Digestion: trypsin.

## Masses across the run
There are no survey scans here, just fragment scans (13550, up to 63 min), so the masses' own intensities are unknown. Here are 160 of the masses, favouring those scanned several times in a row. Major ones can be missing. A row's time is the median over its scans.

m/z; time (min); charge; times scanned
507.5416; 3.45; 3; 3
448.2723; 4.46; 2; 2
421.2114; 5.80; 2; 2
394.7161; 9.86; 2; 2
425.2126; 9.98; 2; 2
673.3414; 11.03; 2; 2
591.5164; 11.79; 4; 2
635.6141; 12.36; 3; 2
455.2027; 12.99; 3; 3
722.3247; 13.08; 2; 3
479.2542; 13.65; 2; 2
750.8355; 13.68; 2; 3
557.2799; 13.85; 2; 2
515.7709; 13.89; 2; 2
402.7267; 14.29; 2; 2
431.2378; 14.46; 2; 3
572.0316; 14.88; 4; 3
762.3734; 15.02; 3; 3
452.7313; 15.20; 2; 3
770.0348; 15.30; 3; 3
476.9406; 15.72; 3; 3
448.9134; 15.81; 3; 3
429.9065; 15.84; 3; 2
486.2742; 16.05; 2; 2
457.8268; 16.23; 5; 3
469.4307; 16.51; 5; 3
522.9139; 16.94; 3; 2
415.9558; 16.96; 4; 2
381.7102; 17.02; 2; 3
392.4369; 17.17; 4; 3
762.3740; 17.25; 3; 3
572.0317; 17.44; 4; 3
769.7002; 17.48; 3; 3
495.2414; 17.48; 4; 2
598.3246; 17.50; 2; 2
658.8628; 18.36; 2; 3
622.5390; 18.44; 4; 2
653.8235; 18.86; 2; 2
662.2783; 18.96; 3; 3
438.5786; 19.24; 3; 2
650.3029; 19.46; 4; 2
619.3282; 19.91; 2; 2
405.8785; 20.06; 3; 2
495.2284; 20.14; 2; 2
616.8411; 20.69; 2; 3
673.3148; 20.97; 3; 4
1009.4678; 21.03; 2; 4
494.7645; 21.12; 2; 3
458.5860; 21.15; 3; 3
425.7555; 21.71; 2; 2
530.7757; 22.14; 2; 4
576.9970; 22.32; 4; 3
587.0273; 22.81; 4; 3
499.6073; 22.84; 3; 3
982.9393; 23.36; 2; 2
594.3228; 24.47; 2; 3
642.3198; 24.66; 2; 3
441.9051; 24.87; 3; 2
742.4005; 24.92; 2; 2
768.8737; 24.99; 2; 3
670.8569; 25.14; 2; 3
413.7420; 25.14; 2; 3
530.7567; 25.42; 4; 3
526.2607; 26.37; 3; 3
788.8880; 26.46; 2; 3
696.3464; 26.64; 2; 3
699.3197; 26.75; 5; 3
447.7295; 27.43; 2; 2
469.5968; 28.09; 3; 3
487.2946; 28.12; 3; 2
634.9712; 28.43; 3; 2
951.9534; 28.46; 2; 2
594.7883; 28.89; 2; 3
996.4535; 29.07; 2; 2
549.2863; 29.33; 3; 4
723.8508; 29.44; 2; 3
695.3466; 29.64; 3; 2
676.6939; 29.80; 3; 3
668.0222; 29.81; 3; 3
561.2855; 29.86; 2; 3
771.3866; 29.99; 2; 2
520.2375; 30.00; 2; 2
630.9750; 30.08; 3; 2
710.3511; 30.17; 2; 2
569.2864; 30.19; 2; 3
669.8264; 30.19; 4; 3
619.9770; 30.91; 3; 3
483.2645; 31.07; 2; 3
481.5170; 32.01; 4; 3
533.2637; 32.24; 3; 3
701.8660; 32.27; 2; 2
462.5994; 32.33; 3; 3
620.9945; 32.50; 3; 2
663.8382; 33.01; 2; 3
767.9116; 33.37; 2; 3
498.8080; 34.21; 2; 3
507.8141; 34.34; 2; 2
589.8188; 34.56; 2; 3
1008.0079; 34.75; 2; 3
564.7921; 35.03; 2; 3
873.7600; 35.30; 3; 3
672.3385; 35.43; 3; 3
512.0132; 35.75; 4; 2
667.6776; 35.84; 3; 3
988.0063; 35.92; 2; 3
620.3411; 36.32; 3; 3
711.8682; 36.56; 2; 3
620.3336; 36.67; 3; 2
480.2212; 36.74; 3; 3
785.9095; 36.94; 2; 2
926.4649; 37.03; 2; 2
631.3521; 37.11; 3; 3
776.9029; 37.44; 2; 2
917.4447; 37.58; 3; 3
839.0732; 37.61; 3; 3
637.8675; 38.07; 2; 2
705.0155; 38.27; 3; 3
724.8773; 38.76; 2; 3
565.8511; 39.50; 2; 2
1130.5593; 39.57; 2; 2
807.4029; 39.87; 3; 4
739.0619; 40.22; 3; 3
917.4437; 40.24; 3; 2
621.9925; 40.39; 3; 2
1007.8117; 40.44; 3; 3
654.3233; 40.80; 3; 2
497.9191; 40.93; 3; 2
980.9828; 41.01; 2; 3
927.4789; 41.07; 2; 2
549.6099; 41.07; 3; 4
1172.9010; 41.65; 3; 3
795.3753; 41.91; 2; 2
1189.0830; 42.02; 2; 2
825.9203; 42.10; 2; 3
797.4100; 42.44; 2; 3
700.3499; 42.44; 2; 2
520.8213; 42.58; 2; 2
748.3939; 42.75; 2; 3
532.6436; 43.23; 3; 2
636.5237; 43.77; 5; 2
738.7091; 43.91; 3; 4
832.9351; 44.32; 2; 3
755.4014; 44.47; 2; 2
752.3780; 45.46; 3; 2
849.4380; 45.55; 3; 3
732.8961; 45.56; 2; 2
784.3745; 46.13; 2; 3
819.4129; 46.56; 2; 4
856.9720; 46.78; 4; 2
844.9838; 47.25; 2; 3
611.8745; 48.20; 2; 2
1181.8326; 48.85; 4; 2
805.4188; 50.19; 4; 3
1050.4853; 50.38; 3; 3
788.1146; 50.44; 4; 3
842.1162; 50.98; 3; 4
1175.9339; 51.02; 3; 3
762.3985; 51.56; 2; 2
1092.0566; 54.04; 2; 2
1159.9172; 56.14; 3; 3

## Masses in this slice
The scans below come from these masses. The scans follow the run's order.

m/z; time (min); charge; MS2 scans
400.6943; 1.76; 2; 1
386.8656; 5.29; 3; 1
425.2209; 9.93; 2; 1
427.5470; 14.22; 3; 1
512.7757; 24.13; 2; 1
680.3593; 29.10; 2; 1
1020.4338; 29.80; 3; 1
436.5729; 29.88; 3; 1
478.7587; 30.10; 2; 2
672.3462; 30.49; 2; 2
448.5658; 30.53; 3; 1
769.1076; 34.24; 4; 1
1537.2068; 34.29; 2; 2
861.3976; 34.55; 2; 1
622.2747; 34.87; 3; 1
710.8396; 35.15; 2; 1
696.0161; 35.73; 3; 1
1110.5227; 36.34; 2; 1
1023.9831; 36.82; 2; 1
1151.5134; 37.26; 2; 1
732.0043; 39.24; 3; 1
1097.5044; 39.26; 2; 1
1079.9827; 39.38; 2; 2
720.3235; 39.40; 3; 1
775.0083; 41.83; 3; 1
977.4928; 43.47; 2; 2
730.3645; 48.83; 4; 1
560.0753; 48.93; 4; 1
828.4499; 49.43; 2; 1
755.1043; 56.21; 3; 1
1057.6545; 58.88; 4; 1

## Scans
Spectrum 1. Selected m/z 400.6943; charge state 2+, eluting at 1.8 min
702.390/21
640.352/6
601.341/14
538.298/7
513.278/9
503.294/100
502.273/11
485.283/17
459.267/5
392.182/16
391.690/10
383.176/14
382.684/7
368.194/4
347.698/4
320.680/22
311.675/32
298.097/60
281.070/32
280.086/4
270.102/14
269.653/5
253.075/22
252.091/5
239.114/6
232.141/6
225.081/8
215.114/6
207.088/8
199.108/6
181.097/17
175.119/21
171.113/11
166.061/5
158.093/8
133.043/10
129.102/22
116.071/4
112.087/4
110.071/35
Annotated peaks: {"175.12": "y1 +R", "232.14": "y2 +G", "503.29": "y5 +TGL", "640.35": "y6 +H", "320.68": "y6²⁺", "298.10": "b2 +C[Carbamidomethyl]H", "158.09": "y1-NH3", "215.11": "y2-NH3", "485.28": "y5-H2O", "311.68": "y6-H2O²⁺", "280.09": "b2-H2O", "133.04": "a1", "270.10": "a2", "391.69": "prec-H2O²⁺", "392.18": "prec-NH3²⁺", "171.11": "internal-GL", "239.11": "internal-HT", "110.07": "imm H", "112.09": "imm R-NH3"}
Sequences that fit:
* C[Carbamidomethyl]HTGLGR, fairly confident, 95%

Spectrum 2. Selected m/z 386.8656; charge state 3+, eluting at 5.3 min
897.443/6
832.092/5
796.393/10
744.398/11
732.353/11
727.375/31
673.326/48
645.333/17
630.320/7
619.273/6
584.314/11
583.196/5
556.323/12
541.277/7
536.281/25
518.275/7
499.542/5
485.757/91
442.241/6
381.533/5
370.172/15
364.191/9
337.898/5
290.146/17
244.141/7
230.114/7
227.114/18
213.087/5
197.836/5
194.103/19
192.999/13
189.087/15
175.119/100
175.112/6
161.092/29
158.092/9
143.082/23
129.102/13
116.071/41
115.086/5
Annotated peaks: {"175.12": "y1 +R", "290.15": "y2 +D", "194.10": "y3²⁺ +P", "630.32": "y6 +SGV", "727.38": "y7 +P", "364.19": "y7²⁺", "442.24": "y8²⁺ +R", "485.76": "y9²⁺ +S", "536.28": "y10²⁺ +T", "189.09": "b2 +ST", "673.33": "b7", "158.09": "y1-NH3", "370.17": "y3-NH3", "161.09": "a2", "645.33": "a7", "213.09": "internal-PD", "244.14": "internal-SR"}
Sequences that fit:
* STSRPSGVPDR, confident, 99%

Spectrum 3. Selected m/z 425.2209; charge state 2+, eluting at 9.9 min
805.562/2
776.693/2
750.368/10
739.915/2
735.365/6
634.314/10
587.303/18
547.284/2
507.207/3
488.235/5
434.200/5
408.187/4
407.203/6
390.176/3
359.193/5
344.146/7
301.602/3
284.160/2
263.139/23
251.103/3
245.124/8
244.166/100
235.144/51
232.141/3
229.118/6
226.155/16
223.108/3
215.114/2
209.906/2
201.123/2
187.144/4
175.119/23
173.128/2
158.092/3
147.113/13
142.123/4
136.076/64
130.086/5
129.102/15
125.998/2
Annotated peaks: {"147.11": "y1 +K", "244.17": "y2 +P", "359.19": "y3 +D", "488.24": "y4 +E", "587.30": "y5 +V", "750.37": "y6 +Y", "263.14": "b2 +VY", "129.10": "y1-H2O", "130.09": "y1-NH3", "226.16": "y2-H2O", "235.14": "a2", "201.12": "internal-VE-CO", "229.12": "internal-VE", "344.15": "internal-VED", "507.21": "internal-YVED", "136.08": "imm Y"}
Sequences that fit:
* VYVEDPK, confident, 99%

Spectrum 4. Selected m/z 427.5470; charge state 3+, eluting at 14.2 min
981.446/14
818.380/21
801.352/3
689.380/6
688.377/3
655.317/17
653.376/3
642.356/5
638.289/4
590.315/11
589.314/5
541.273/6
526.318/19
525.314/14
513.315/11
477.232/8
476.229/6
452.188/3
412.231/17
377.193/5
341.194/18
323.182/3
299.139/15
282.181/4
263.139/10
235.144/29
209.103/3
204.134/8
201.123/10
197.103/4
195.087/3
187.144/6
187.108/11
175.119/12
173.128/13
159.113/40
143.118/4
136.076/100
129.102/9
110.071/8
Annotated peaks: {"204.13": "y2 +GK", "341.19": "y3 +H", "412.23": "y4 +A", "541.27": "y5 +E", "655.32": "y6 +N", "818.38": "y7 +Y", "981.45": "y8 +Y", "201.12": "b2 +IS", "129.10": "y1-H2O", "187.11": "y2-NH3", "323.18": "y3-H2O", "638.29": "y6-NH3", "801.35": "y7-NH3", "282.18": "b3-H2O", "173.13": "a2", "195.09": "internal-HG", "209.10": "internal-AH", "235.14": "internal-VY-CO", "263.14": "internal-VY", "452.19": "internal-NEAH", "110.07": "imm H", "136.08": "imm Y"}
Sequences that fit:
* ISVYYNEAHGK, confident, 99%

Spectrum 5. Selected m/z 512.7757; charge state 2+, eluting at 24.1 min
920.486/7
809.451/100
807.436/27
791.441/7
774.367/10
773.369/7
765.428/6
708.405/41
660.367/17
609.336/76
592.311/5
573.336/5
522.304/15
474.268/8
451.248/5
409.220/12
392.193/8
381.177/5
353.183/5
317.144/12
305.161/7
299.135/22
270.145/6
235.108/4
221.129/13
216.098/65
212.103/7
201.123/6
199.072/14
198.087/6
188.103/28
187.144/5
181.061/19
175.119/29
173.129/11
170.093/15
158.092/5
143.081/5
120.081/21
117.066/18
Annotated peaks: {"175.12": "y1 +R", "409.22": "y3 +SF", "522.30": "y4 +L", "609.34": "y5 +S", "708.41": "y6 +V", "809.45": "y7 +T", "216.10": "b2 +SQ", "317.14": "b3 +T", "158.09": "y1-NH3", "305.16": "y2-NH3", "392.19": "y3-NH3", "592.31": "y5-NH3", "791.44": "y7-H2O", "920.49": "y8-NH3", "198.09": "b2-H2O", "199.07": "b2-NH3", "299.14": "b3-H2O", "188.10": "a2", "173.13": "internal-TV-CO", "201.12": "internal-TV", "235.11": "internal-SF", "120.08": "imm F"}
Sequences that fit:
* SQTVSLSFR, confident, 99%

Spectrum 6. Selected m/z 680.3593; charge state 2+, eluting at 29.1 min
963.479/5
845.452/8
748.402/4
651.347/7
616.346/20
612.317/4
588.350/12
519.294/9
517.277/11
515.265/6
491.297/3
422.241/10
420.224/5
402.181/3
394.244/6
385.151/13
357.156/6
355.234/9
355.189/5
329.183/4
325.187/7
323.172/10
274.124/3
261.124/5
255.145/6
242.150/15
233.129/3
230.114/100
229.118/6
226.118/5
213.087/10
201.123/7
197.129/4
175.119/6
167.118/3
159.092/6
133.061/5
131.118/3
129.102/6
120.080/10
Annotated peaks: {"133.06": "y1 +N", "230.11": "y2 +P", "329.18": "y3 +V", "651.35": "y6 +PPQ", "748.40": "y7 +P", "845.45": "y8 +P", "242.15": "b2 +IQ", "355.23": "b3 +L", "515.27": "b4 +C[Carbamidomethyl]", "612.32": "b5 +P", "213.09": "y2-NH3", "197.13": "internal-VP", "226.12": "internal-PQ", "274.12": "internal-LC[Carbamidomethyl]", "323.17": "internal-PPQ", "325.19": "internal-PQV", "402.18": "internal-QLC[Carbamidomethyl]", "420.22": "internal-PPPQ", "422.24": "internal-PPQV", "517.28": "internal-PPPPQ", "519.29": "internal-PPPQV", "616.35": "internal-PPPPQV"}
Sequences that fit:
* IQLC[Carbamidomethyl]PPPPQVPN, confident, 99%

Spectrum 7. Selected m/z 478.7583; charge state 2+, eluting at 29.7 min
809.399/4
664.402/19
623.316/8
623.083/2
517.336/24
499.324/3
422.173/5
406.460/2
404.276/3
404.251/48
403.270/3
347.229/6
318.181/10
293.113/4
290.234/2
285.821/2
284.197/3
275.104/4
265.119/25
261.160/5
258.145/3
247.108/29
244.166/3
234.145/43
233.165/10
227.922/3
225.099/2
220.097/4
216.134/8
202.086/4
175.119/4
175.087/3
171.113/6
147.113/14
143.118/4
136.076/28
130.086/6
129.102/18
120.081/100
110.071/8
Annotated peaks: {"147.11": "y1 +K", "234.15": "y2 +S", "347.23": "y3 +L", "404.25": "y4 +G", "517.34": "y5 +L", "664.40": "y6 +F", "293.11": "b2 +EY", "129.10": "y1-H2O", "130.09": "y1-NH3", "216.13": "y2-H2O", "499.32": "y5-H2O", "275.10": "b2-H2O", "422.17": "b3-H2O", "265.12": "a2", "143.12": "internal-LG-CO", "171.11": "internal-LG", "233.17": "internal-FL-CO", "258.15": "internal-GLS", "261.16": "internal-FL", "284.20": "internal-LGL", "318.18": "internal-FLG", "120.08": "imm F", "136.08": "imm Y"}
Sequences that fit:
* EYFLGLSK, confident, 99%

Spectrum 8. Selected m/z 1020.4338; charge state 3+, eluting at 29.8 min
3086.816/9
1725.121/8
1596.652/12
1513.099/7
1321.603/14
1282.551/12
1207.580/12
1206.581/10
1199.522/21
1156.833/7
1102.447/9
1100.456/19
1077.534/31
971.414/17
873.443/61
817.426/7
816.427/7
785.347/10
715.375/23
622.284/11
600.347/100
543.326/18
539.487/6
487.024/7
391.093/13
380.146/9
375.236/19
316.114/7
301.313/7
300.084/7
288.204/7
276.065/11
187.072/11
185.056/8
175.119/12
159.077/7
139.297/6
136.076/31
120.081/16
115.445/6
Annotated peaks: {"175.12": "y1 +R", "288.20": "y2 +I", "375.24": "y3 +S", "543.33": "y5 +PA", "600.35": "y6 +G", "715.38": "y7 +D", "816.43": "y8 +T", "873.44": "y9 +G", "1077.53": "y11 +GF", "1206.58": "y12 +E", "1321.60": "y13 +D", "1596.65": "y15 +DC[Carbamidomethyl]", "622.28": "b5", "785.35": "b6 +Y", "971.41": "b8 +GE", "1100.46": "b9 +E", "1199.52": "b10 +V", "1282.55": "b11-H2O", "159.08": "internal-GT", "187.07": "internal-GE", "276.07": "internal-DC[Carbamidomethyl]", "316.11": "internal-GEE", "380.15": "internal-TYD", "391.09": "internal-DC[Carbamidomethyl]D", "120.08": "imm F", "136.08": "imm Y", "1207.58": "y12 iso1"}
Sequences that fit:
* KDSYQYGEEVTYDC[Carbamidomethyl]DEGFGTDGPASIR, confident, 99%

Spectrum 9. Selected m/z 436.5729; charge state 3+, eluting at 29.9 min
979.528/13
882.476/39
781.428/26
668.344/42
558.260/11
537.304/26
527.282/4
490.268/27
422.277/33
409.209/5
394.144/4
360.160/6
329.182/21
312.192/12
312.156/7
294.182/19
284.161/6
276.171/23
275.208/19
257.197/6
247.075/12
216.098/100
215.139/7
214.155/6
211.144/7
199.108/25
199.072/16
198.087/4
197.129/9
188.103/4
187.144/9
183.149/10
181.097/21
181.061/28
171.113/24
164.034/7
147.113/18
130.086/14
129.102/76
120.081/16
Annotated peaks: {"147.11": "y1 +K", "275.21": "y2 +K", "422.28": "y3 +F", "537.30": "y4 +D", "668.34": "y5 +M", "781.43": "y6 +I", "882.48": "y7 +T", "979.53": "y8 +P", "490.27": "y8²⁺", "216.10": "b2 +SQ", "329.18": "b3 +L", "527.28": "b5 +PT", "129.10": "y1-H2O", "130.09": "y1-NH3", "257.20": "y2-H2O", "198.09": "b2-H2O", "199.07": "b2-NH3", "312.16": "b3-NH3", "409.21": "b4-NH3", "188.10": "a2", "171.11": "internal-PT-CO", "181.10": "internal-PT-H2O", "183.15": "internal-LP-CO", "187.14": "internal-TI-CO", "197.13": "internal-TI-H2O", "199.11": "internal-PT", "211.14": "internal-LP", "215.14": "internal-TI", "247.08": "internal-MD", "276.17": "internal-FK", "294.18": "internal-LPT-H2O", "312.19": "internal-LPT", "360.16": "internal-IMD", "394.14": "internal-MDF", "558.26": "internal-PTIMD", "120.08": "imm F"}
Sequences that fit:
* SQLPTIMDFKK, confident, 99%

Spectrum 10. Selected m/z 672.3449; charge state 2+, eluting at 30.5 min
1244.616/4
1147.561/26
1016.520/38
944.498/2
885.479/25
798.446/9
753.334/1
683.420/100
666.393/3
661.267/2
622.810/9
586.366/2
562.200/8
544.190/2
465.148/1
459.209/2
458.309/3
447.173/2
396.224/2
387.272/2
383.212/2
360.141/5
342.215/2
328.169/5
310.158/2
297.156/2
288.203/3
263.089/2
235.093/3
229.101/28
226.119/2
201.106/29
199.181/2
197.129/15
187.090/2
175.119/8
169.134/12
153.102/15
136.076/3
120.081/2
Annotated peaks: {"175.12": "y1 +R", "288.20": "y2 +L", "387.27": "y3 +V", "458.31": "y4 +A", "586.37": "y5 +Q", "683.42": "y6 +P", "342.22": "y6²⁺", "798.45": "y7 +D", "885.48": "y8 +S", "1016.52": "y9 +M", "1147.56": "y10 +M", "1244.62": "y11 +P", "622.81": "y11²⁺", "197.13": "b2 +VP", "328.17": "b3 +M", "459.21": "b4 +M", "661.27": "b6 +SD", "666.39": "y6-NH3", "310.16": "b3-H2O", "169.13": "a2", "201.11": "internal-PM-CO", "226.12": "internal-PQ", "229.10": "internal-PM", "235.09": "internal-MM-CO", "263.09": "internal-MM", "297.16": "internal-PQA", "360.14": "internal-PMM", "396.22": "internal-PQAV", "447.17": "internal-PMMS", "465.15": "internal-MMSD", "562.20": "internal-PMMSD"}
Sequences that fit:
* VPMMSDPQAVLR, confident, 99%

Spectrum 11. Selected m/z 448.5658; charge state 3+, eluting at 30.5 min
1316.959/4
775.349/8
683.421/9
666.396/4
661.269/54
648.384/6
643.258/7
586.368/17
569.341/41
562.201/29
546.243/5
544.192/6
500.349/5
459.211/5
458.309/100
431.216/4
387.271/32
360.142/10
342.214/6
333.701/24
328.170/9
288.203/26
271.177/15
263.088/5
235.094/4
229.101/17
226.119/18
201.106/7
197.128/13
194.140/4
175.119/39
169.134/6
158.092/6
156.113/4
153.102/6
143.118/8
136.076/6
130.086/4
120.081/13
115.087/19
The same neutral mass as scan 10, at another charge and at about the same time. Recurring here: that scan's b6, y1, y2, y3, y4, y5, y6 and y6²⁺.
Annotated peaks: {"175.12": "y1 +R", "288.20": "y2 +L", "387.27": "y3 +V", "194.14": "y3²⁺", "458.31": "y4 +A", "586.37": "y5 +Q", "683.42": "y6 +P", "342.21": "y6²⁺", "197.13": "b2 +VP", "328.17": "b3 +M", "459.21": "b4 +M", "546.24": "b5 +S", "661.27": "b6 +D", "158.09": "y1-NH3", "271.18": "y2-NH3", "569.34": "y5-NH3", "666.40": "y6-NH3", "333.70": "y6-NH3²⁺", "643.26": "b6-H2O", "169.13": "a2", "431.22": "a4", "201.11": "internal-PM-CO", "226.12": "internal-PQ", "229.10": "internal-PM", "235.09": "internal-MM-CO", "263.09": "internal-MM", "360.14": "internal-PMM", "562.20": "internal-PMMSD"}
Sequences that fit:
* VPMMSDPQAVLR, confident, 99%

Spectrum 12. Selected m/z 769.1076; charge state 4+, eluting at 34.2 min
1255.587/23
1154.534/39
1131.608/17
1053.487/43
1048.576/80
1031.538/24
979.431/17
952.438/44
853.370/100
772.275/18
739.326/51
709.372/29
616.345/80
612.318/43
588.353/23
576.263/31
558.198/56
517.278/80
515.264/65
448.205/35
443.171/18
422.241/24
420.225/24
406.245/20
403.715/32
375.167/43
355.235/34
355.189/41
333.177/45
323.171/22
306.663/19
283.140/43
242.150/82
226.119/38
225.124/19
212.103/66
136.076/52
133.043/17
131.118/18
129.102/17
Compared with scan 6, this peptide measures about 1713.70 Da heavier. Recurring here: that scan's b2, b3, b4 and b5.
Annotated peaks: {"333.18": "y3 +GEK", "448.21": "y4 +D", "576.26": "y5 +Q", "739.33": "y6 +Y", "853.37": "y7 +N", "952.44": "y8 +V", "1053.49": "y9 +T", "1154.53": "y10 +T", "1255.59": "y11 +T", "242.15": "b2 +IQ", "355.24": "b3 +L", "515.26": "b4 +C[Carbamidomethyl]", "612.32": "b5 +P", "709.37": "b6 +P", "1031.54": "b9 +PPQ", "129.10": "y1-H2O", "225.12": "b2-NH3", "212.10": "internal-PN", "226.12": "internal-PQ", "283.14": "internal-PNA", "323.17": "internal-PPQ", "420.23": "internal-PPPQ", "422.24": "internal-PPQV", "443.17": "internal-PNAC[Carbamidomethyl]", "517.28": "internal-PPPPQ", "558.20": "internal-PNAC[Carbamidomethyl]D", "616.35": "internal-PPPPQV", "133.04": "imm C(cam)", "136.08": "imm Y"}
Sequences that fit:
* IQLC[Carbamidomethyl]PPPPQVPNAC[Carbamidomethyl]DMTTTVNYQDGEK, confident, 99%

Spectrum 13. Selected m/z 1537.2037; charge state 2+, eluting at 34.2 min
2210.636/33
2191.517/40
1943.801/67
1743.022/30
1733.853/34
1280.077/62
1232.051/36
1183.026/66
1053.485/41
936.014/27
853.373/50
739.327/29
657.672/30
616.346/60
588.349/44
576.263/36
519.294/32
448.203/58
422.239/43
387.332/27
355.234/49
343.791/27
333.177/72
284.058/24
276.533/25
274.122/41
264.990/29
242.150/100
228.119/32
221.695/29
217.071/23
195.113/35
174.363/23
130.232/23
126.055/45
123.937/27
Same neutral mass as scan 12, in a different charge state and at about the same time. The peaks in common include that scan's b2, b3, y3, y4, y5, y6, y7 and y9.
Annotated peaks: {"333.18": "y3 +GEK", "448.20": "y4 +D", "576.26": "y5 +Q", "739.33": "y6 +Y", "853.37": "y7 +N", "1053.49": "y9 +TV", "1943.80": "y17", "1183.03": "y21²⁺", "1280.08": "y23²⁺ +PP", "242.15": "b2 +IQ", "355.23": "b3 +L", "195.11": "internal-PP", "274.12": "internal-LC[Carbamidomethyl]", "422.24": "internal-PPQV", "519.29": "internal-PPPQV", "616.35": "internal-PPPPQV"}
Sequences that fit:
* IQLC[Carbamidomethyl]PPPPQVPNAC[Carbamidomethyl]DMTTTVNYQDGEK, fairly confident, 90%

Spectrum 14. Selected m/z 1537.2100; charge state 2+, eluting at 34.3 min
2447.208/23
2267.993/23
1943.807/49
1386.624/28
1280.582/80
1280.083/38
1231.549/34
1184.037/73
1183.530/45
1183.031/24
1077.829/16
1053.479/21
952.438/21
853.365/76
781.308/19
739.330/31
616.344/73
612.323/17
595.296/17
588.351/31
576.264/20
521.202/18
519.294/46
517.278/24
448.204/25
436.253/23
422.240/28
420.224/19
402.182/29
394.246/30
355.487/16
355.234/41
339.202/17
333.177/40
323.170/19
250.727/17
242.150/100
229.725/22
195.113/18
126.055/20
Same neutral mass as scan 12, in a different charge state and at about the same time. Recurring here: that scan's b5, y3, y4, y5, y6, y7, y8 and y9.
Annotated peaks: {"333.18": "y3 +GEK", "448.20": "y4 +D", "576.26": "y5 +Q", "739.33": "y6 +Y", "853.37": "y7 +N", "952.44": "y8 +V", "1053.48": "y9 +T", "1386.62": "y12 +MTT", "1943.81": "y17", "2267.99": "y20 +PQV", "1183.03": "y21²⁺ +P", "1231.55": "y22²⁺ +P", "1280.08": "y23²⁺ +P", "242.15": "b2 +IQ", "355.23": "b3 +L", "612.32": "b5 +C[Carbamidomethyl]P", "595.30": "b5-NH3", "195.11": "internal-PP", "323.17": "internal-PPQ", "402.18": "internal-QLC[Carbamidomethyl]", "420.22": "internal-PPPQ", "422.24": "internal-PPQV", "517.28": "internal-PPPPQ", "519.29": "internal-PPPQV", "521.20": "internal-NYQD", "616.34": "internal-PPPPQV", "1183.53": "y21²⁺ iso1", "1184.04": "y21²⁺ iso2", "1280.58": "y23²⁺ iso1"}
Sequences that fit:
* IQLC[Carbamidomethyl]PPPPQVPNAC[Carbamidomethyl]DMTTTVNYQDGEK, confident, 99%

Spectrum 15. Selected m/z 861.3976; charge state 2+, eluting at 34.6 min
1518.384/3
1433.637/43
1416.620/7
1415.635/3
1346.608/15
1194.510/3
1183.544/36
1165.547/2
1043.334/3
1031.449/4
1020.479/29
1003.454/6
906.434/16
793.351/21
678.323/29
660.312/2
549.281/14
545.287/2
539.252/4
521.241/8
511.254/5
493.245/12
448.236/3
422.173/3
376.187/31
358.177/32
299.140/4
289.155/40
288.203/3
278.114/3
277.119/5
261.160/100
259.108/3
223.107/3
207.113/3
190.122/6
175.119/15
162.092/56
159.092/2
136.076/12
Annotated peaks: {"175.12": "y1 +R", "288.20": "y2 +I", "448.24": "y3 +C[Carbamidomethyl]", "549.28": "y4 +T", "678.32": "y5 +E", "793.35": "y6 +D", "906.43": "y7 +L", "1020.48": "y8 +N", "1183.54": "y9 +Y", "1346.61": "y10 +Y", "1433.64": "y11 +S", "289.16": "b2 +[Delta:H(2)C(2)]-VY", "376.19": "b3 +S", "539.25": "b4 +Y", "660.31": "y5-H2O", "1003.45": "y8-NH3", "1415.64": "y11-H2O", "1416.62": "y11-NH3", "358.18": "b3-H2O", "521.24": "b4-H2O", "261.16": "a2", "511.25": "a4", "278.11": "internal-YN", "136.08": "imm Y"}
Sequences that fit:
* [Delta:H(2)C(2)]-VYSYYNLDETC[Carbamidomethyl]IR, tentative, 55%

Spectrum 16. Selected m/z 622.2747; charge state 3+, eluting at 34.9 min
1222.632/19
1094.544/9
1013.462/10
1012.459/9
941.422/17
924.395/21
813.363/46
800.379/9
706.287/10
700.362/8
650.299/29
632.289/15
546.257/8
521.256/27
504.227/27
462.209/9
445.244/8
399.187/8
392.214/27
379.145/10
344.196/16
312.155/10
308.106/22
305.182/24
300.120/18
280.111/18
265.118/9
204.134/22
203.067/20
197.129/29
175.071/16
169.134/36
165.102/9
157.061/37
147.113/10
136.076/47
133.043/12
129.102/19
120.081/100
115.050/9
Annotated peaks: {"147.11": "y1 +K", "204.13": "y2 +G", "305.18": "y3 +T", "392.21": "y4 +S", "521.26": "y5 +E", "650.30": "y6 +E", "813.36": "y7 +Y", "941.42": "y8 +Q", "1012.46": "y9 +A", "203.07": "b2 +SD", "300.12": "b3 +P", "399.19": "b4 +V", "546.26": "b5 +F", "706.29": "b6 +C[Carbamidomethyl]", "924.40": "b8 +FA", "129.10": "y1-H2O", "504.23": "y5-NH3", "632.29": "y6-H2O", "462.21": "y8-H2O²⁺", "175.07": "a2", "169.13": "internal-PV-CO", "197.13": "internal-PV", "280.11": "internal-FC[Carbamidomethyl]-CO", "308.11": "internal-FC[Carbamidomethyl]", "312.16": "internal-DPV", "344.20": "internal-PVF", "379.15": "internal-C[Carbamidomethyl]FA", "120.08": "imm F", "133.04": "imm C(cam)", "136.08": "imm Y", "1013.46": "y9 iso1"}
Sequences that fit:
* SDPVFC[Carbamidomethyl]FAQYEESTGK, confident, 99%

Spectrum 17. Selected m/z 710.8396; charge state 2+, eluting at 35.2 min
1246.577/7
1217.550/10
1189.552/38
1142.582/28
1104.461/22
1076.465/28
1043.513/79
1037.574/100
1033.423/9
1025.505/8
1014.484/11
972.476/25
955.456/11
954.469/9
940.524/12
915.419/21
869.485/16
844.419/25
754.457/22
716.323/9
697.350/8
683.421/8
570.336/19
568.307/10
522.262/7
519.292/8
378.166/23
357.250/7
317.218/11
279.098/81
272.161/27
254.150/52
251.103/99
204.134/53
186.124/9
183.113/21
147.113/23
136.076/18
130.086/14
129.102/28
Annotated peaks: {"147.11": "y1 +K", "204.13": "y2 +G", "317.22": "y3 +L", "697.35": "y7", "844.42": "y8 +F", "972.48": "y9 +Q", "1043.51": "y10 +A", "522.26": "y10²⁺", "1142.58": "y11 +V", "279.10": "b2 +DY", "378.17": "b3 +V", "1033.42": "b9", "1104.46": "b10 +A", "1217.55": "b11 +L", "129.10": "y1-H2O", "130.09": "y1-NH3", "186.12": "y2-H2O", "954.47": "y9-H2O", "955.46": "y9-NH3", "1025.51": "y10-H2O", "251.10": "a2", "1076.47": "a10", "1189.55": "a11", "254.15": "internal-SAL-H2O", "272.16": "internal-SAL", "136.08": "imm Y"}
Sequences that fit:
* DYVAQFEASALGK plus a sodium ion in place of a proton (+21.982 Da), site not determined, fairly confident, 90%

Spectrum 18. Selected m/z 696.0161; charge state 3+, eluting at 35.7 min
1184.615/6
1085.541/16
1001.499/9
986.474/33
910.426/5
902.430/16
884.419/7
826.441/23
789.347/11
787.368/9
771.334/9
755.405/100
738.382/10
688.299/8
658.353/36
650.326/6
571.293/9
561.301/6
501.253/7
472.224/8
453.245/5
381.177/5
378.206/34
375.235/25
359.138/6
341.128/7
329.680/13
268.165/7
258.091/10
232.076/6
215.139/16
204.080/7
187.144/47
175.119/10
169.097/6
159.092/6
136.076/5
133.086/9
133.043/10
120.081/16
Annotated peaks: {"175.12": "y1 +R", "375.24": "y3 +SL", "561.30": "y5 +AD", "658.35": "y6 +P", "329.68": "y6²⁺", "755.41": "y7 +P", "378.21": "y7²⁺", "826.44": "y8 +A", "986.47": "y9 +C[Carbamidomethyl]", "1085.54": "y10 +V", "1184.62": "y11 +V", "215.14": "b2 +TL", "688.30": "b6", "789.35": "b7 +T", "902.43": "b8 +L", "1001.50": "b9 +V", "738.38": "y7-NH3", "771.33": "b7-H2O", "884.42": "b8-H2O", "187.14": "a2", "169.10": "internal-AP", "204.08": "internal-C[Carbamidomethyl]A-CO", "232.08": "internal-C[Carbamidomethyl]A", "258.09": "internal-PC[Carbamidomethyl]", "341.13": "internal-PC[Carbamidomethyl]T-H2O", "359.14": "internal-PC[Carbamidomethyl]T", "381.18": "internal-PPAD", "472.22": "internal-PC[Carbamidomethyl]TL", "571.29": "internal-PC[Carbamidomethyl]TLV", "133.04": "imm C(cam)"}
Sequences that fit:
* TLTDPC[Carbamidomethyl]TLVVC[Carbamidomethyl]APPADSLR, confident, 99%

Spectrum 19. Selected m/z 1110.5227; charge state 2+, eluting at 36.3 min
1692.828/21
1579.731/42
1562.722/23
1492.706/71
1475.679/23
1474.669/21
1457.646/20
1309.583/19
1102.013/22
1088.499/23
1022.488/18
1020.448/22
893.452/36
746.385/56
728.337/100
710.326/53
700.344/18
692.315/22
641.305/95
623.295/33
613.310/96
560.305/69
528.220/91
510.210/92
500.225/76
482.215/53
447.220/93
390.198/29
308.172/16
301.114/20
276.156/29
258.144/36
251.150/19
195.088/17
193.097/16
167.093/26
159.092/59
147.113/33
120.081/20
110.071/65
Annotated peaks: {"147.11": "y1 +K", "276.16": "y2 +E", "390.20": "y3 +N", "447.22": "y4 +G", "560.31": "y5 +L", "746.39": "y6 +W", "893.45": "y7 +F", "1022.49": "y8 +E", "1492.71": "y13", "1579.73": "y14 +S", "1692.83": "y15 +L", "528.22": "b5", "641.31": "b6 +L", "728.34": "b7 +S", "1474.67": "b14", "258.14": "y2-H2O", "1475.68": "y13-NH3", "1562.72": "y14-NH3", "510.21": "b5-H2O", "623.30": "b6-H2O", "710.33": "b7-H2O", "1309.58": "b13-H2O", "1457.65": "b14-NH3", "500.23": "a5", "613.31": "a6", "700.34": "a7", "1102.01": "prec-NH3²⁺", "167.09": "internal-GH-CO", "195.09": "internal-GH", "251.15": "internal-HL", "301.11": "internal-GNE", "308.17": "internal-GHL", "110.07": "imm H", "120.08": "imm F", "159.09": "imm W"}
Sequences that fit:
* EGFGHLSPTGNTEFWLGNEK, confident, 99%

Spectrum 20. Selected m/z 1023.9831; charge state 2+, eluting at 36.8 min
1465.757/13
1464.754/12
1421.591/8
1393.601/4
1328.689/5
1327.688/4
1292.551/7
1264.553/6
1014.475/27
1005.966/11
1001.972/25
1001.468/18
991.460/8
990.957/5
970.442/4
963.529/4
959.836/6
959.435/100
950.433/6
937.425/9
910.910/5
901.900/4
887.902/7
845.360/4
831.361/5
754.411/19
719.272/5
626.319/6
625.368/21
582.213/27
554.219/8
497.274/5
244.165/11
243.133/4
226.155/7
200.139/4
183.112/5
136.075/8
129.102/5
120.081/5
Annotated peaks: no assignments
Sequences that fit: unidentified

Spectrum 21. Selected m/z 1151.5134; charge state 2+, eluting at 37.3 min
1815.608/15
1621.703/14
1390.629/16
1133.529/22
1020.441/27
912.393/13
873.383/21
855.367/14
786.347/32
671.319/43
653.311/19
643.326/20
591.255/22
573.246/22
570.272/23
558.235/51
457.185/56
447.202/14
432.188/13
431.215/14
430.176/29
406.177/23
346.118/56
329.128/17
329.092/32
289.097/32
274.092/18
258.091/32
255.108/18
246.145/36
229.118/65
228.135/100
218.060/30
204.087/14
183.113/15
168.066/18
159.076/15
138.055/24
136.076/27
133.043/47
Annotated peaks: {"246.15": "y2 +QV", "406.18": "y3 +C[Carbamidomethyl]", "591.26": "y5 +QG", "912.39": "y8 +YGT", "430.18": "b4", "558.24": "b5 +Q", "671.32": "b6 +L", "786.35": "b7 +N[Deamidated]", "873.38": "b8 +S", "1020.44": "b9 +F", "1133.53": "b10 +L", "1390.63": "b12 +QE", "228.14": "y2-H2O", "229.12": "y2-NH3", "653.31": "b6-H2O", "855.37": "b8-H2O", "643.33": "a6", "159.08": "internal-GT", "218.06": "internal-GC[Carbamidomethyl]", "258.09": "internal-PC[Carbamidomethyl]", "289.10": "internal-C[Carbamidomethyl]Q", "329.13": "internal-PC[Carbamidomethyl]A", "346.12": "internal-QGC[Carbamidomethyl]", "457.19": "internal-PC[Carbamidomethyl]AQ", "570.27": "internal-PC[Carbamidomethyl]AQL", "133.04": "imm C(cam)", "136.08": "imm Y"}
Sequences that fit:
* TPC[Carbamidomethyl]AQLN[Deamidated]SFLQEYGTQGC[Carbamidomethyl]QV, confident, 99%

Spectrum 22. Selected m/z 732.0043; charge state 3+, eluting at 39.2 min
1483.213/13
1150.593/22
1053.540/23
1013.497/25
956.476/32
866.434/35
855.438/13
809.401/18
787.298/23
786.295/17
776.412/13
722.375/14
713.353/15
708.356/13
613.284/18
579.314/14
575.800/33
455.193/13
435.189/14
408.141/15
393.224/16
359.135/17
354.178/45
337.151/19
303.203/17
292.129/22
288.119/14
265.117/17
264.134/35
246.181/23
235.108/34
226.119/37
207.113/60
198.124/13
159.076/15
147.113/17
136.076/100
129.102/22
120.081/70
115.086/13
Annotated peaks: {"147.11": "y1 +K", "246.18": "y2 +V", "722.38": "y6", "809.40": "y7 +S", "956.48": "y8 +F", "292.13": "b2 +[Carbamidomethyl]-AY", "455.19": "b3 +Y", "786.30": "b6 +EDS", "129.10": "y1-H2O", "264.13": "a2", "288.12": "internal-SAE", "354.18": "internal-PQQ", "408.14": "internal-YED", "435.19": "internal-FSAE", "120.08": "imm F", "136.08": "imm Y"}
Sequences that fit:
* [Carbamidomethyl]-AYYEDSPQQVFSAEFEVK, doubtful, 35%

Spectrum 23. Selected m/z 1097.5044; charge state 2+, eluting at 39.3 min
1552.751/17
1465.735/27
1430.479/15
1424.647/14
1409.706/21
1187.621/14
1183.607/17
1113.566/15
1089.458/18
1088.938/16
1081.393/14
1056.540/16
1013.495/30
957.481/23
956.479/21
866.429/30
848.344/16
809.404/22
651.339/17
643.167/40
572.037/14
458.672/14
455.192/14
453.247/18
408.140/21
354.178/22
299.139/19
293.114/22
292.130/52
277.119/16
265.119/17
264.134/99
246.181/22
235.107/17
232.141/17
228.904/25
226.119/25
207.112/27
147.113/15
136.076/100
Annotated peaks: no assignments
Sequences that fit: unknown

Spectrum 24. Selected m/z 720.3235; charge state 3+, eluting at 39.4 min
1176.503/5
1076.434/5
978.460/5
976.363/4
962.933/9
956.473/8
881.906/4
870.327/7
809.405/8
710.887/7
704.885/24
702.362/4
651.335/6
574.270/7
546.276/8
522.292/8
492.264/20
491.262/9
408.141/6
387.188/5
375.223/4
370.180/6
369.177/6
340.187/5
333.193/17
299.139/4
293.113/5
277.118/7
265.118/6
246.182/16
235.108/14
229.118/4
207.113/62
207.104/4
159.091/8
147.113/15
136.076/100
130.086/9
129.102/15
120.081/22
Annotated peaks: {"147.11": "y1 +K", "246.18": "y2 +V", "375.22": "y3 +E", "522.29": "y4 +F", "651.34": "y5 +E", "809.41": "y7 +SA", "956.47": "y8 +F", "962.93": "y16²⁺", "235.11": "b2 +AY", "976.36": "b8", "129.10": "y1-H2O", "130.09": "y1-NH3", "207.11": "a2", "370.18": "a3", "229.12": "internal-EV", "265.12": "internal-YE-CO", "277.12": "internal-EF", "293.11": "internal-YE", "120.08": "imm F", "136.08": "imm Y"}
Sequences that fit:
* AYYEDSPQQVFSAEFEVK + a sodium ion in place of a proton (+21.982 Da) (site open), fairly confident, 90%

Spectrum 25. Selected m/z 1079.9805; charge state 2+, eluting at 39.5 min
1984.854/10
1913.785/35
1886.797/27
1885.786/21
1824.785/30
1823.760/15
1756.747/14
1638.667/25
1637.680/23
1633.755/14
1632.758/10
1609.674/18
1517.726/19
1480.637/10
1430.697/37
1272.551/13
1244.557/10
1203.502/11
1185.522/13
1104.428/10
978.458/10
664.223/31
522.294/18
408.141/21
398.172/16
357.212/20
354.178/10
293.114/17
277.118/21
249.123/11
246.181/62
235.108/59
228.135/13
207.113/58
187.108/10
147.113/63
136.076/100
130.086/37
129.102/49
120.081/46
Same neutral mass as scan 24, at another charge and at about the same time. Shared peaks include scan 24's b2, y1, y2 and y4.
Annotated peaks: {"147.11": "y1 +K", "246.18": "y2 +V", "522.29": "y4 +FE", "1632.76": "y14", "235.11": "b2 +AY", "398.17": "b3 +Y", "664.22": "b5 +ED[Cation:Na]", "1104.43": "b9", "1203.50": "b10 +V", "1637.68": "b14", "1913.79": "b16 +FE", "129.10": "y1-H2O", "130.09": "y1-NH3", "357.21": "y3-H2O", "207.11": "a2", "1609.67": "a14", "1885.79": "a16", "228.14": "internal-QV", "249.12": "internal-EF-CO", "277.12": "internal-EF", "293.11": "internal-YE", "354.18": "internal-PQQ", "120.08": "imm F", "136.08": "imm Y", "1633.76": "y14 iso1", "1886.80": "a16 iso1"}
Sequences that fit:
* AYYEDSPQQVFSAEFEVK with a sodium ion in place of a proton (+21.982 Da); the site is not settled, fairly confident, 90%

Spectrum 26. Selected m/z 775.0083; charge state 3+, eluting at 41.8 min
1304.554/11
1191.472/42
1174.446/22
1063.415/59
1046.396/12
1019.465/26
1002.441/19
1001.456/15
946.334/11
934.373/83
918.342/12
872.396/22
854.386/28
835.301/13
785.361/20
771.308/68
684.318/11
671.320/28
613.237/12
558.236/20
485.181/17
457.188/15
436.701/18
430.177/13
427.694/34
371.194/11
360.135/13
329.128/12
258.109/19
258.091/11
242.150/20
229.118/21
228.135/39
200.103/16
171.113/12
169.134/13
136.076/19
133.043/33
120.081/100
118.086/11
Annotated peaks: no assignments
Sequences that fit: unidentified

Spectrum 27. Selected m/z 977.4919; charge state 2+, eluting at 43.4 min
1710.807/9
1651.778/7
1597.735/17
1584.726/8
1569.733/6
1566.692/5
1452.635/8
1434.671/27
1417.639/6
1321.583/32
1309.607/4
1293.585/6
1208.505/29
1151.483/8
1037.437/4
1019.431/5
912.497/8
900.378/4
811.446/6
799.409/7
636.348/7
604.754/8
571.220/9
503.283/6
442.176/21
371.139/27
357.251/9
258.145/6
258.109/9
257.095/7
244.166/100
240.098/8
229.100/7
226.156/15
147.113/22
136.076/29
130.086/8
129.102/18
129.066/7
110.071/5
Annotated peaks: {"147.11": "y1 +K", "244.17": "y2 +P", "357.25": "y3 +I", "257.10": "b2 +C[Pyro-carbamidomethyl]I", "371.14": "b3 +N", "442.18": "b4 +A", "571.22": "b5 +E", "900.38": "b8 +DIT", "1037.44": "b9 +H", "1151.48": "b10 +N", "1208.51": "b11 +G", "604.75": "b11²⁺", "1321.58": "b12 +I", "1434.67": "b13 +I", "1597.74": "b14 +Y", "1710.81": "b15 +I", "129.10": "y1-H2O", "130.09": "y1-NH3", "226.16": "y2-H2O", "503.28": "y4-NH3", "1019.43": "b9-H2O", "1417.64": "b13-NH3", "229.10": "a2", "1293.59": "a12", "1569.73": "a14", "110.07": "imm H", "136.08": "imm Y"}
Sequences that fit:
* C[Pyro-carbamidomethyl]INAEDITHNGIIYIPK, leaning, 75%

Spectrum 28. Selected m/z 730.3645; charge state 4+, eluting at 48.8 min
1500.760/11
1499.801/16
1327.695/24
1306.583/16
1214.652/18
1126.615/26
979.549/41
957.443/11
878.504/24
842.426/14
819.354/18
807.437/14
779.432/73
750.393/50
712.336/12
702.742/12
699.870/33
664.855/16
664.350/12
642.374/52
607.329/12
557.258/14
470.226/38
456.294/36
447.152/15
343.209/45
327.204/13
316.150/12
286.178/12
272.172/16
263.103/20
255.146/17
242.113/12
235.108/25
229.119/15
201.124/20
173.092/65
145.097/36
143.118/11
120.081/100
Annotated peaks: {"272.17": "y2 +PR", "343.21": "y3 +A", "456.29": "y4 +I", "642.37": "y5 +W", "779.43": "y6 +H", "878.50": "y7 +V", "979.55": "y8 +T", "1126.62": "y9 +F", "607.33": "y10²⁺ +S", "1327.70": "y11 +N", "664.35": "y11²⁺", "699.87": "y12²⁺ +A", "750.39": "y13²⁺ +T", "173.09": "b2 +TA", "286.18": "b3 +L", "842.43": "b9", "1306.58": "b13", "255.15": "y2-NH3", "470.23": "b5-H2O", "145.10": "a2", "201.12": "internal-TV", "229.12": "internal-LD", "235.11": "internal-FS", "242.11": "internal-PSG", "263.10": "internal-DF", "316.15": "internal-LDS", "120.08": "imm F", "664.86": "y11²⁺ iso1"}
Sequences that fit:
* TALDSPSGIDFSDITANSFTVHWIAPR, confident, 99%

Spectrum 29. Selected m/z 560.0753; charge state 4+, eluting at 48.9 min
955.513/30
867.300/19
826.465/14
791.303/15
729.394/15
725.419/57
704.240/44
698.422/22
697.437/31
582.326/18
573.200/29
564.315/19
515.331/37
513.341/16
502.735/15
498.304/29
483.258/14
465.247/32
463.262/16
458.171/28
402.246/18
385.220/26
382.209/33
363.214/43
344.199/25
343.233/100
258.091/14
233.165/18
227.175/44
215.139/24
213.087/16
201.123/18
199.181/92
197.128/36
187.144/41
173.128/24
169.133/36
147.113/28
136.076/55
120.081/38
Annotated peaks: {"147.11": "y1 +K", "343.23": "y3 +PV", "513.34": "y5 +GI", "725.42": "y7 +PD", "363.21": "y7²⁺", "826.47": "y8 +T", "955.51": "y9 +E", "227.18": "b2 +LL", "199.18": "a2", "382.21": "internal-PVGQ", "483.26": "internal-PVGQT", "582.33": "internal-PVGQTV", "120.08": "imm F"}
Sequences that fit:
* LLPVGQTVFITIETPDGIPVK, fairly confident, 90%

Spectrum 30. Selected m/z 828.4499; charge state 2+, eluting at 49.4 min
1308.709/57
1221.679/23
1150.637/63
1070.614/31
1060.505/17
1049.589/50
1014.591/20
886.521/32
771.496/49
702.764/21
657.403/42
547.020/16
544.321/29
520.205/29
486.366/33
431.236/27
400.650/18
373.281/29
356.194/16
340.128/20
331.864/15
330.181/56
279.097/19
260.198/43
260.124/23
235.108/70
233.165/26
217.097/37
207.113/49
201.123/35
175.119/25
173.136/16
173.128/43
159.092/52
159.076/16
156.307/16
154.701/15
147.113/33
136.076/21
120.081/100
Annotated peaks: {"147.11": "y1 +K", "260.20": "y2 +L", "373.28": "y3 +L", "486.37": "y4 +I", "771.50": "y7 +LGD", "886.52": "y8 +D", "1049.59": "y9 +Y", "1150.64": "y10 +T", "1221.68": "y11 +A", "1308.71": "y12 +S", "235.11": "b2 +FS", "217.10": "b2-H2O", "330.18": "b3-H2O", "207.11": "a2", "159.08": "internal-SA", "173.13": "internal-SI-CO", "201.12": "internal-SI", "260.12": "internal-SAT", "279.10": "internal-YD", "120.08": "imm F", "136.08": "imm Y"}
Sequences that fit:
* FSISATYDLGDILLK, confident, 99%

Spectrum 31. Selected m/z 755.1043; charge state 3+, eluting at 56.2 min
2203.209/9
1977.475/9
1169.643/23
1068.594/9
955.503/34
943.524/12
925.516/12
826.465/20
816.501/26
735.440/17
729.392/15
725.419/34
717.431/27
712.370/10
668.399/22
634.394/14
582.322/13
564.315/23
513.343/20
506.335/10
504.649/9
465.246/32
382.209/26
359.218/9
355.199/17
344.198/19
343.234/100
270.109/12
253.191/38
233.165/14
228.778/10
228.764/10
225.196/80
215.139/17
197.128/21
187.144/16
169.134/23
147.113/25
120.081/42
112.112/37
Against scan 29, this peptide measures about 26.02 Da heavier. Recurring here: scan 29's y1, y3, y5, y7, y8 and y9. Moved by the same mass: scan 29's b2 to 253.19.
Annotated peaks: {"147.11": "y1 +K", "343.23": "y3 +PV", "513.34": "y5 +GI", "725.42": "y7 +PD", "826.47": "y8 +T", "955.50": "y9 +E", "1068.59": "y10 +I", "1169.64": "y11 +T", "253.19": "b2 +[Delta:H(2)C(2)]-LL", "506.34": "b5 +PVG", "634.39": "b6 +Q", "735.44": "b7 +T", "717.43": "b7-H2O", "816.50": "b8-H2O", "112.11": "a1", "225.20": "a2", "169.13": "internal-PV-CO", "187.14": "internal-IT-CO", "197.13": "internal-PV", "215.14": "internal-IT", "270.11": "internal-PDG", "382.21": "internal-PVGQ", "582.32": "internal-PVGQTV", "120.08": "imm F"}
Sequences that fit:
* [Delta:H(2)C(2)]-LLPVGQTVFITIETPDGIPVK, fairly confident, 85%

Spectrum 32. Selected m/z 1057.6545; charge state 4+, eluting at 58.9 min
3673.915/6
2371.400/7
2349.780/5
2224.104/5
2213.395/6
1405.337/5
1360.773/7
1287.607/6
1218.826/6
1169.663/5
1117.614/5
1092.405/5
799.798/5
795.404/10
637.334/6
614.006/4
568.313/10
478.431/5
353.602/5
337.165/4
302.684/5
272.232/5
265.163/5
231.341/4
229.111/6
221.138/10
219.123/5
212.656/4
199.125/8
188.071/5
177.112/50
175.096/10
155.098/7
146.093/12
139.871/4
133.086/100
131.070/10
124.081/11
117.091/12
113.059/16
Annotated peaks: no assignments
Sequences that fit: no confident match

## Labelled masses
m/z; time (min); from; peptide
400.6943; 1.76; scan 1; C[Carbamidomethyl]HTGLGR
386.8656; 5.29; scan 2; STSRPSGVPDR
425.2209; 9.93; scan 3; VYVEDPK
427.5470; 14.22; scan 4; ISVYYNEAHGK
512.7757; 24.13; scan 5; SQTVSLSFR
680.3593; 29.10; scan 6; IQLC[Carbamidomethyl]PPPPQVPN
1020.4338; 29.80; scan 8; KDSYQYGEEVTYDC[Carbamidomethyl]DEGFGTDGPASIR
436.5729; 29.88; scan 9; SQLPTIMDFKK
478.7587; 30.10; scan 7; EYFLGLSK
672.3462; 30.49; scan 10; VPMMSDPQAVLR
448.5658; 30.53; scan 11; VPMMSDPQAVLR
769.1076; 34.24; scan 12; IQLC[Carbamidomethyl]PPPPQVPNAC[Carbamidomethyl]DMTTTVNYQDGEK
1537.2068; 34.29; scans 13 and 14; IQLC[Carbamidomethyl]PPPPQVPNAC[Carbamidomethyl]DMTTTVNYQDGEK
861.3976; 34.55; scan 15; [Delta:H(2)C(2)]-VYSYYNLDETC[Carbamidomethyl]IR (uncertain)
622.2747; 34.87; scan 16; SDPVFC[Carbamidomethyl]FAQYEESTGK
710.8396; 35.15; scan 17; DYVAQFEASALGK plus a sodium ion in place of a proton (+21.982 Da), site not determined
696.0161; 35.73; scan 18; TLTDPC[Carbamidomethyl]TLVVC[Carbamidomethyl]APPADSLR
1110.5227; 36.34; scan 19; EGFGHLSPTGNTEFWLGNEK
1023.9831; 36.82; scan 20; not assigned
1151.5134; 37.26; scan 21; TPC[Carbamidomethyl]AQLN[Deamidated]SFLQEYGTQGC[Carbamidomethyl]QV
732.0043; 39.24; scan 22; [Carbamidomethyl]-AYYEDSPQQVFSAEFEVK (only a guess)
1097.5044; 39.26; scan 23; not assigned
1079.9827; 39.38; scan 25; AYYEDSPQQVFSAEFEVK + a sodium ion in place of a proton (+21.982 Da) (site open)
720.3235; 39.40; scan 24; AYYEDSPQQVFSAEFEVK with a sodium ion in place of a proton (+21.982 Da) (unlocalised)
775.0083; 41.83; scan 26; not assigned
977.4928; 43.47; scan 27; C[Pyro-carbamidomethyl]INAEDITHNGIIYIPK (uncertain)
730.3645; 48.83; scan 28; TALDSPSGIDFSDITANSFTVHWIAPR
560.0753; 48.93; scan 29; LLPVGQTVFITIETPDGIPVK
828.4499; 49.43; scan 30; FSISATYDLGDILLK
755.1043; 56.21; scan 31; [Delta:H(2)C(2)]-LLPVGQTVFITIETPDGIPVK
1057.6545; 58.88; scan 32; not assigned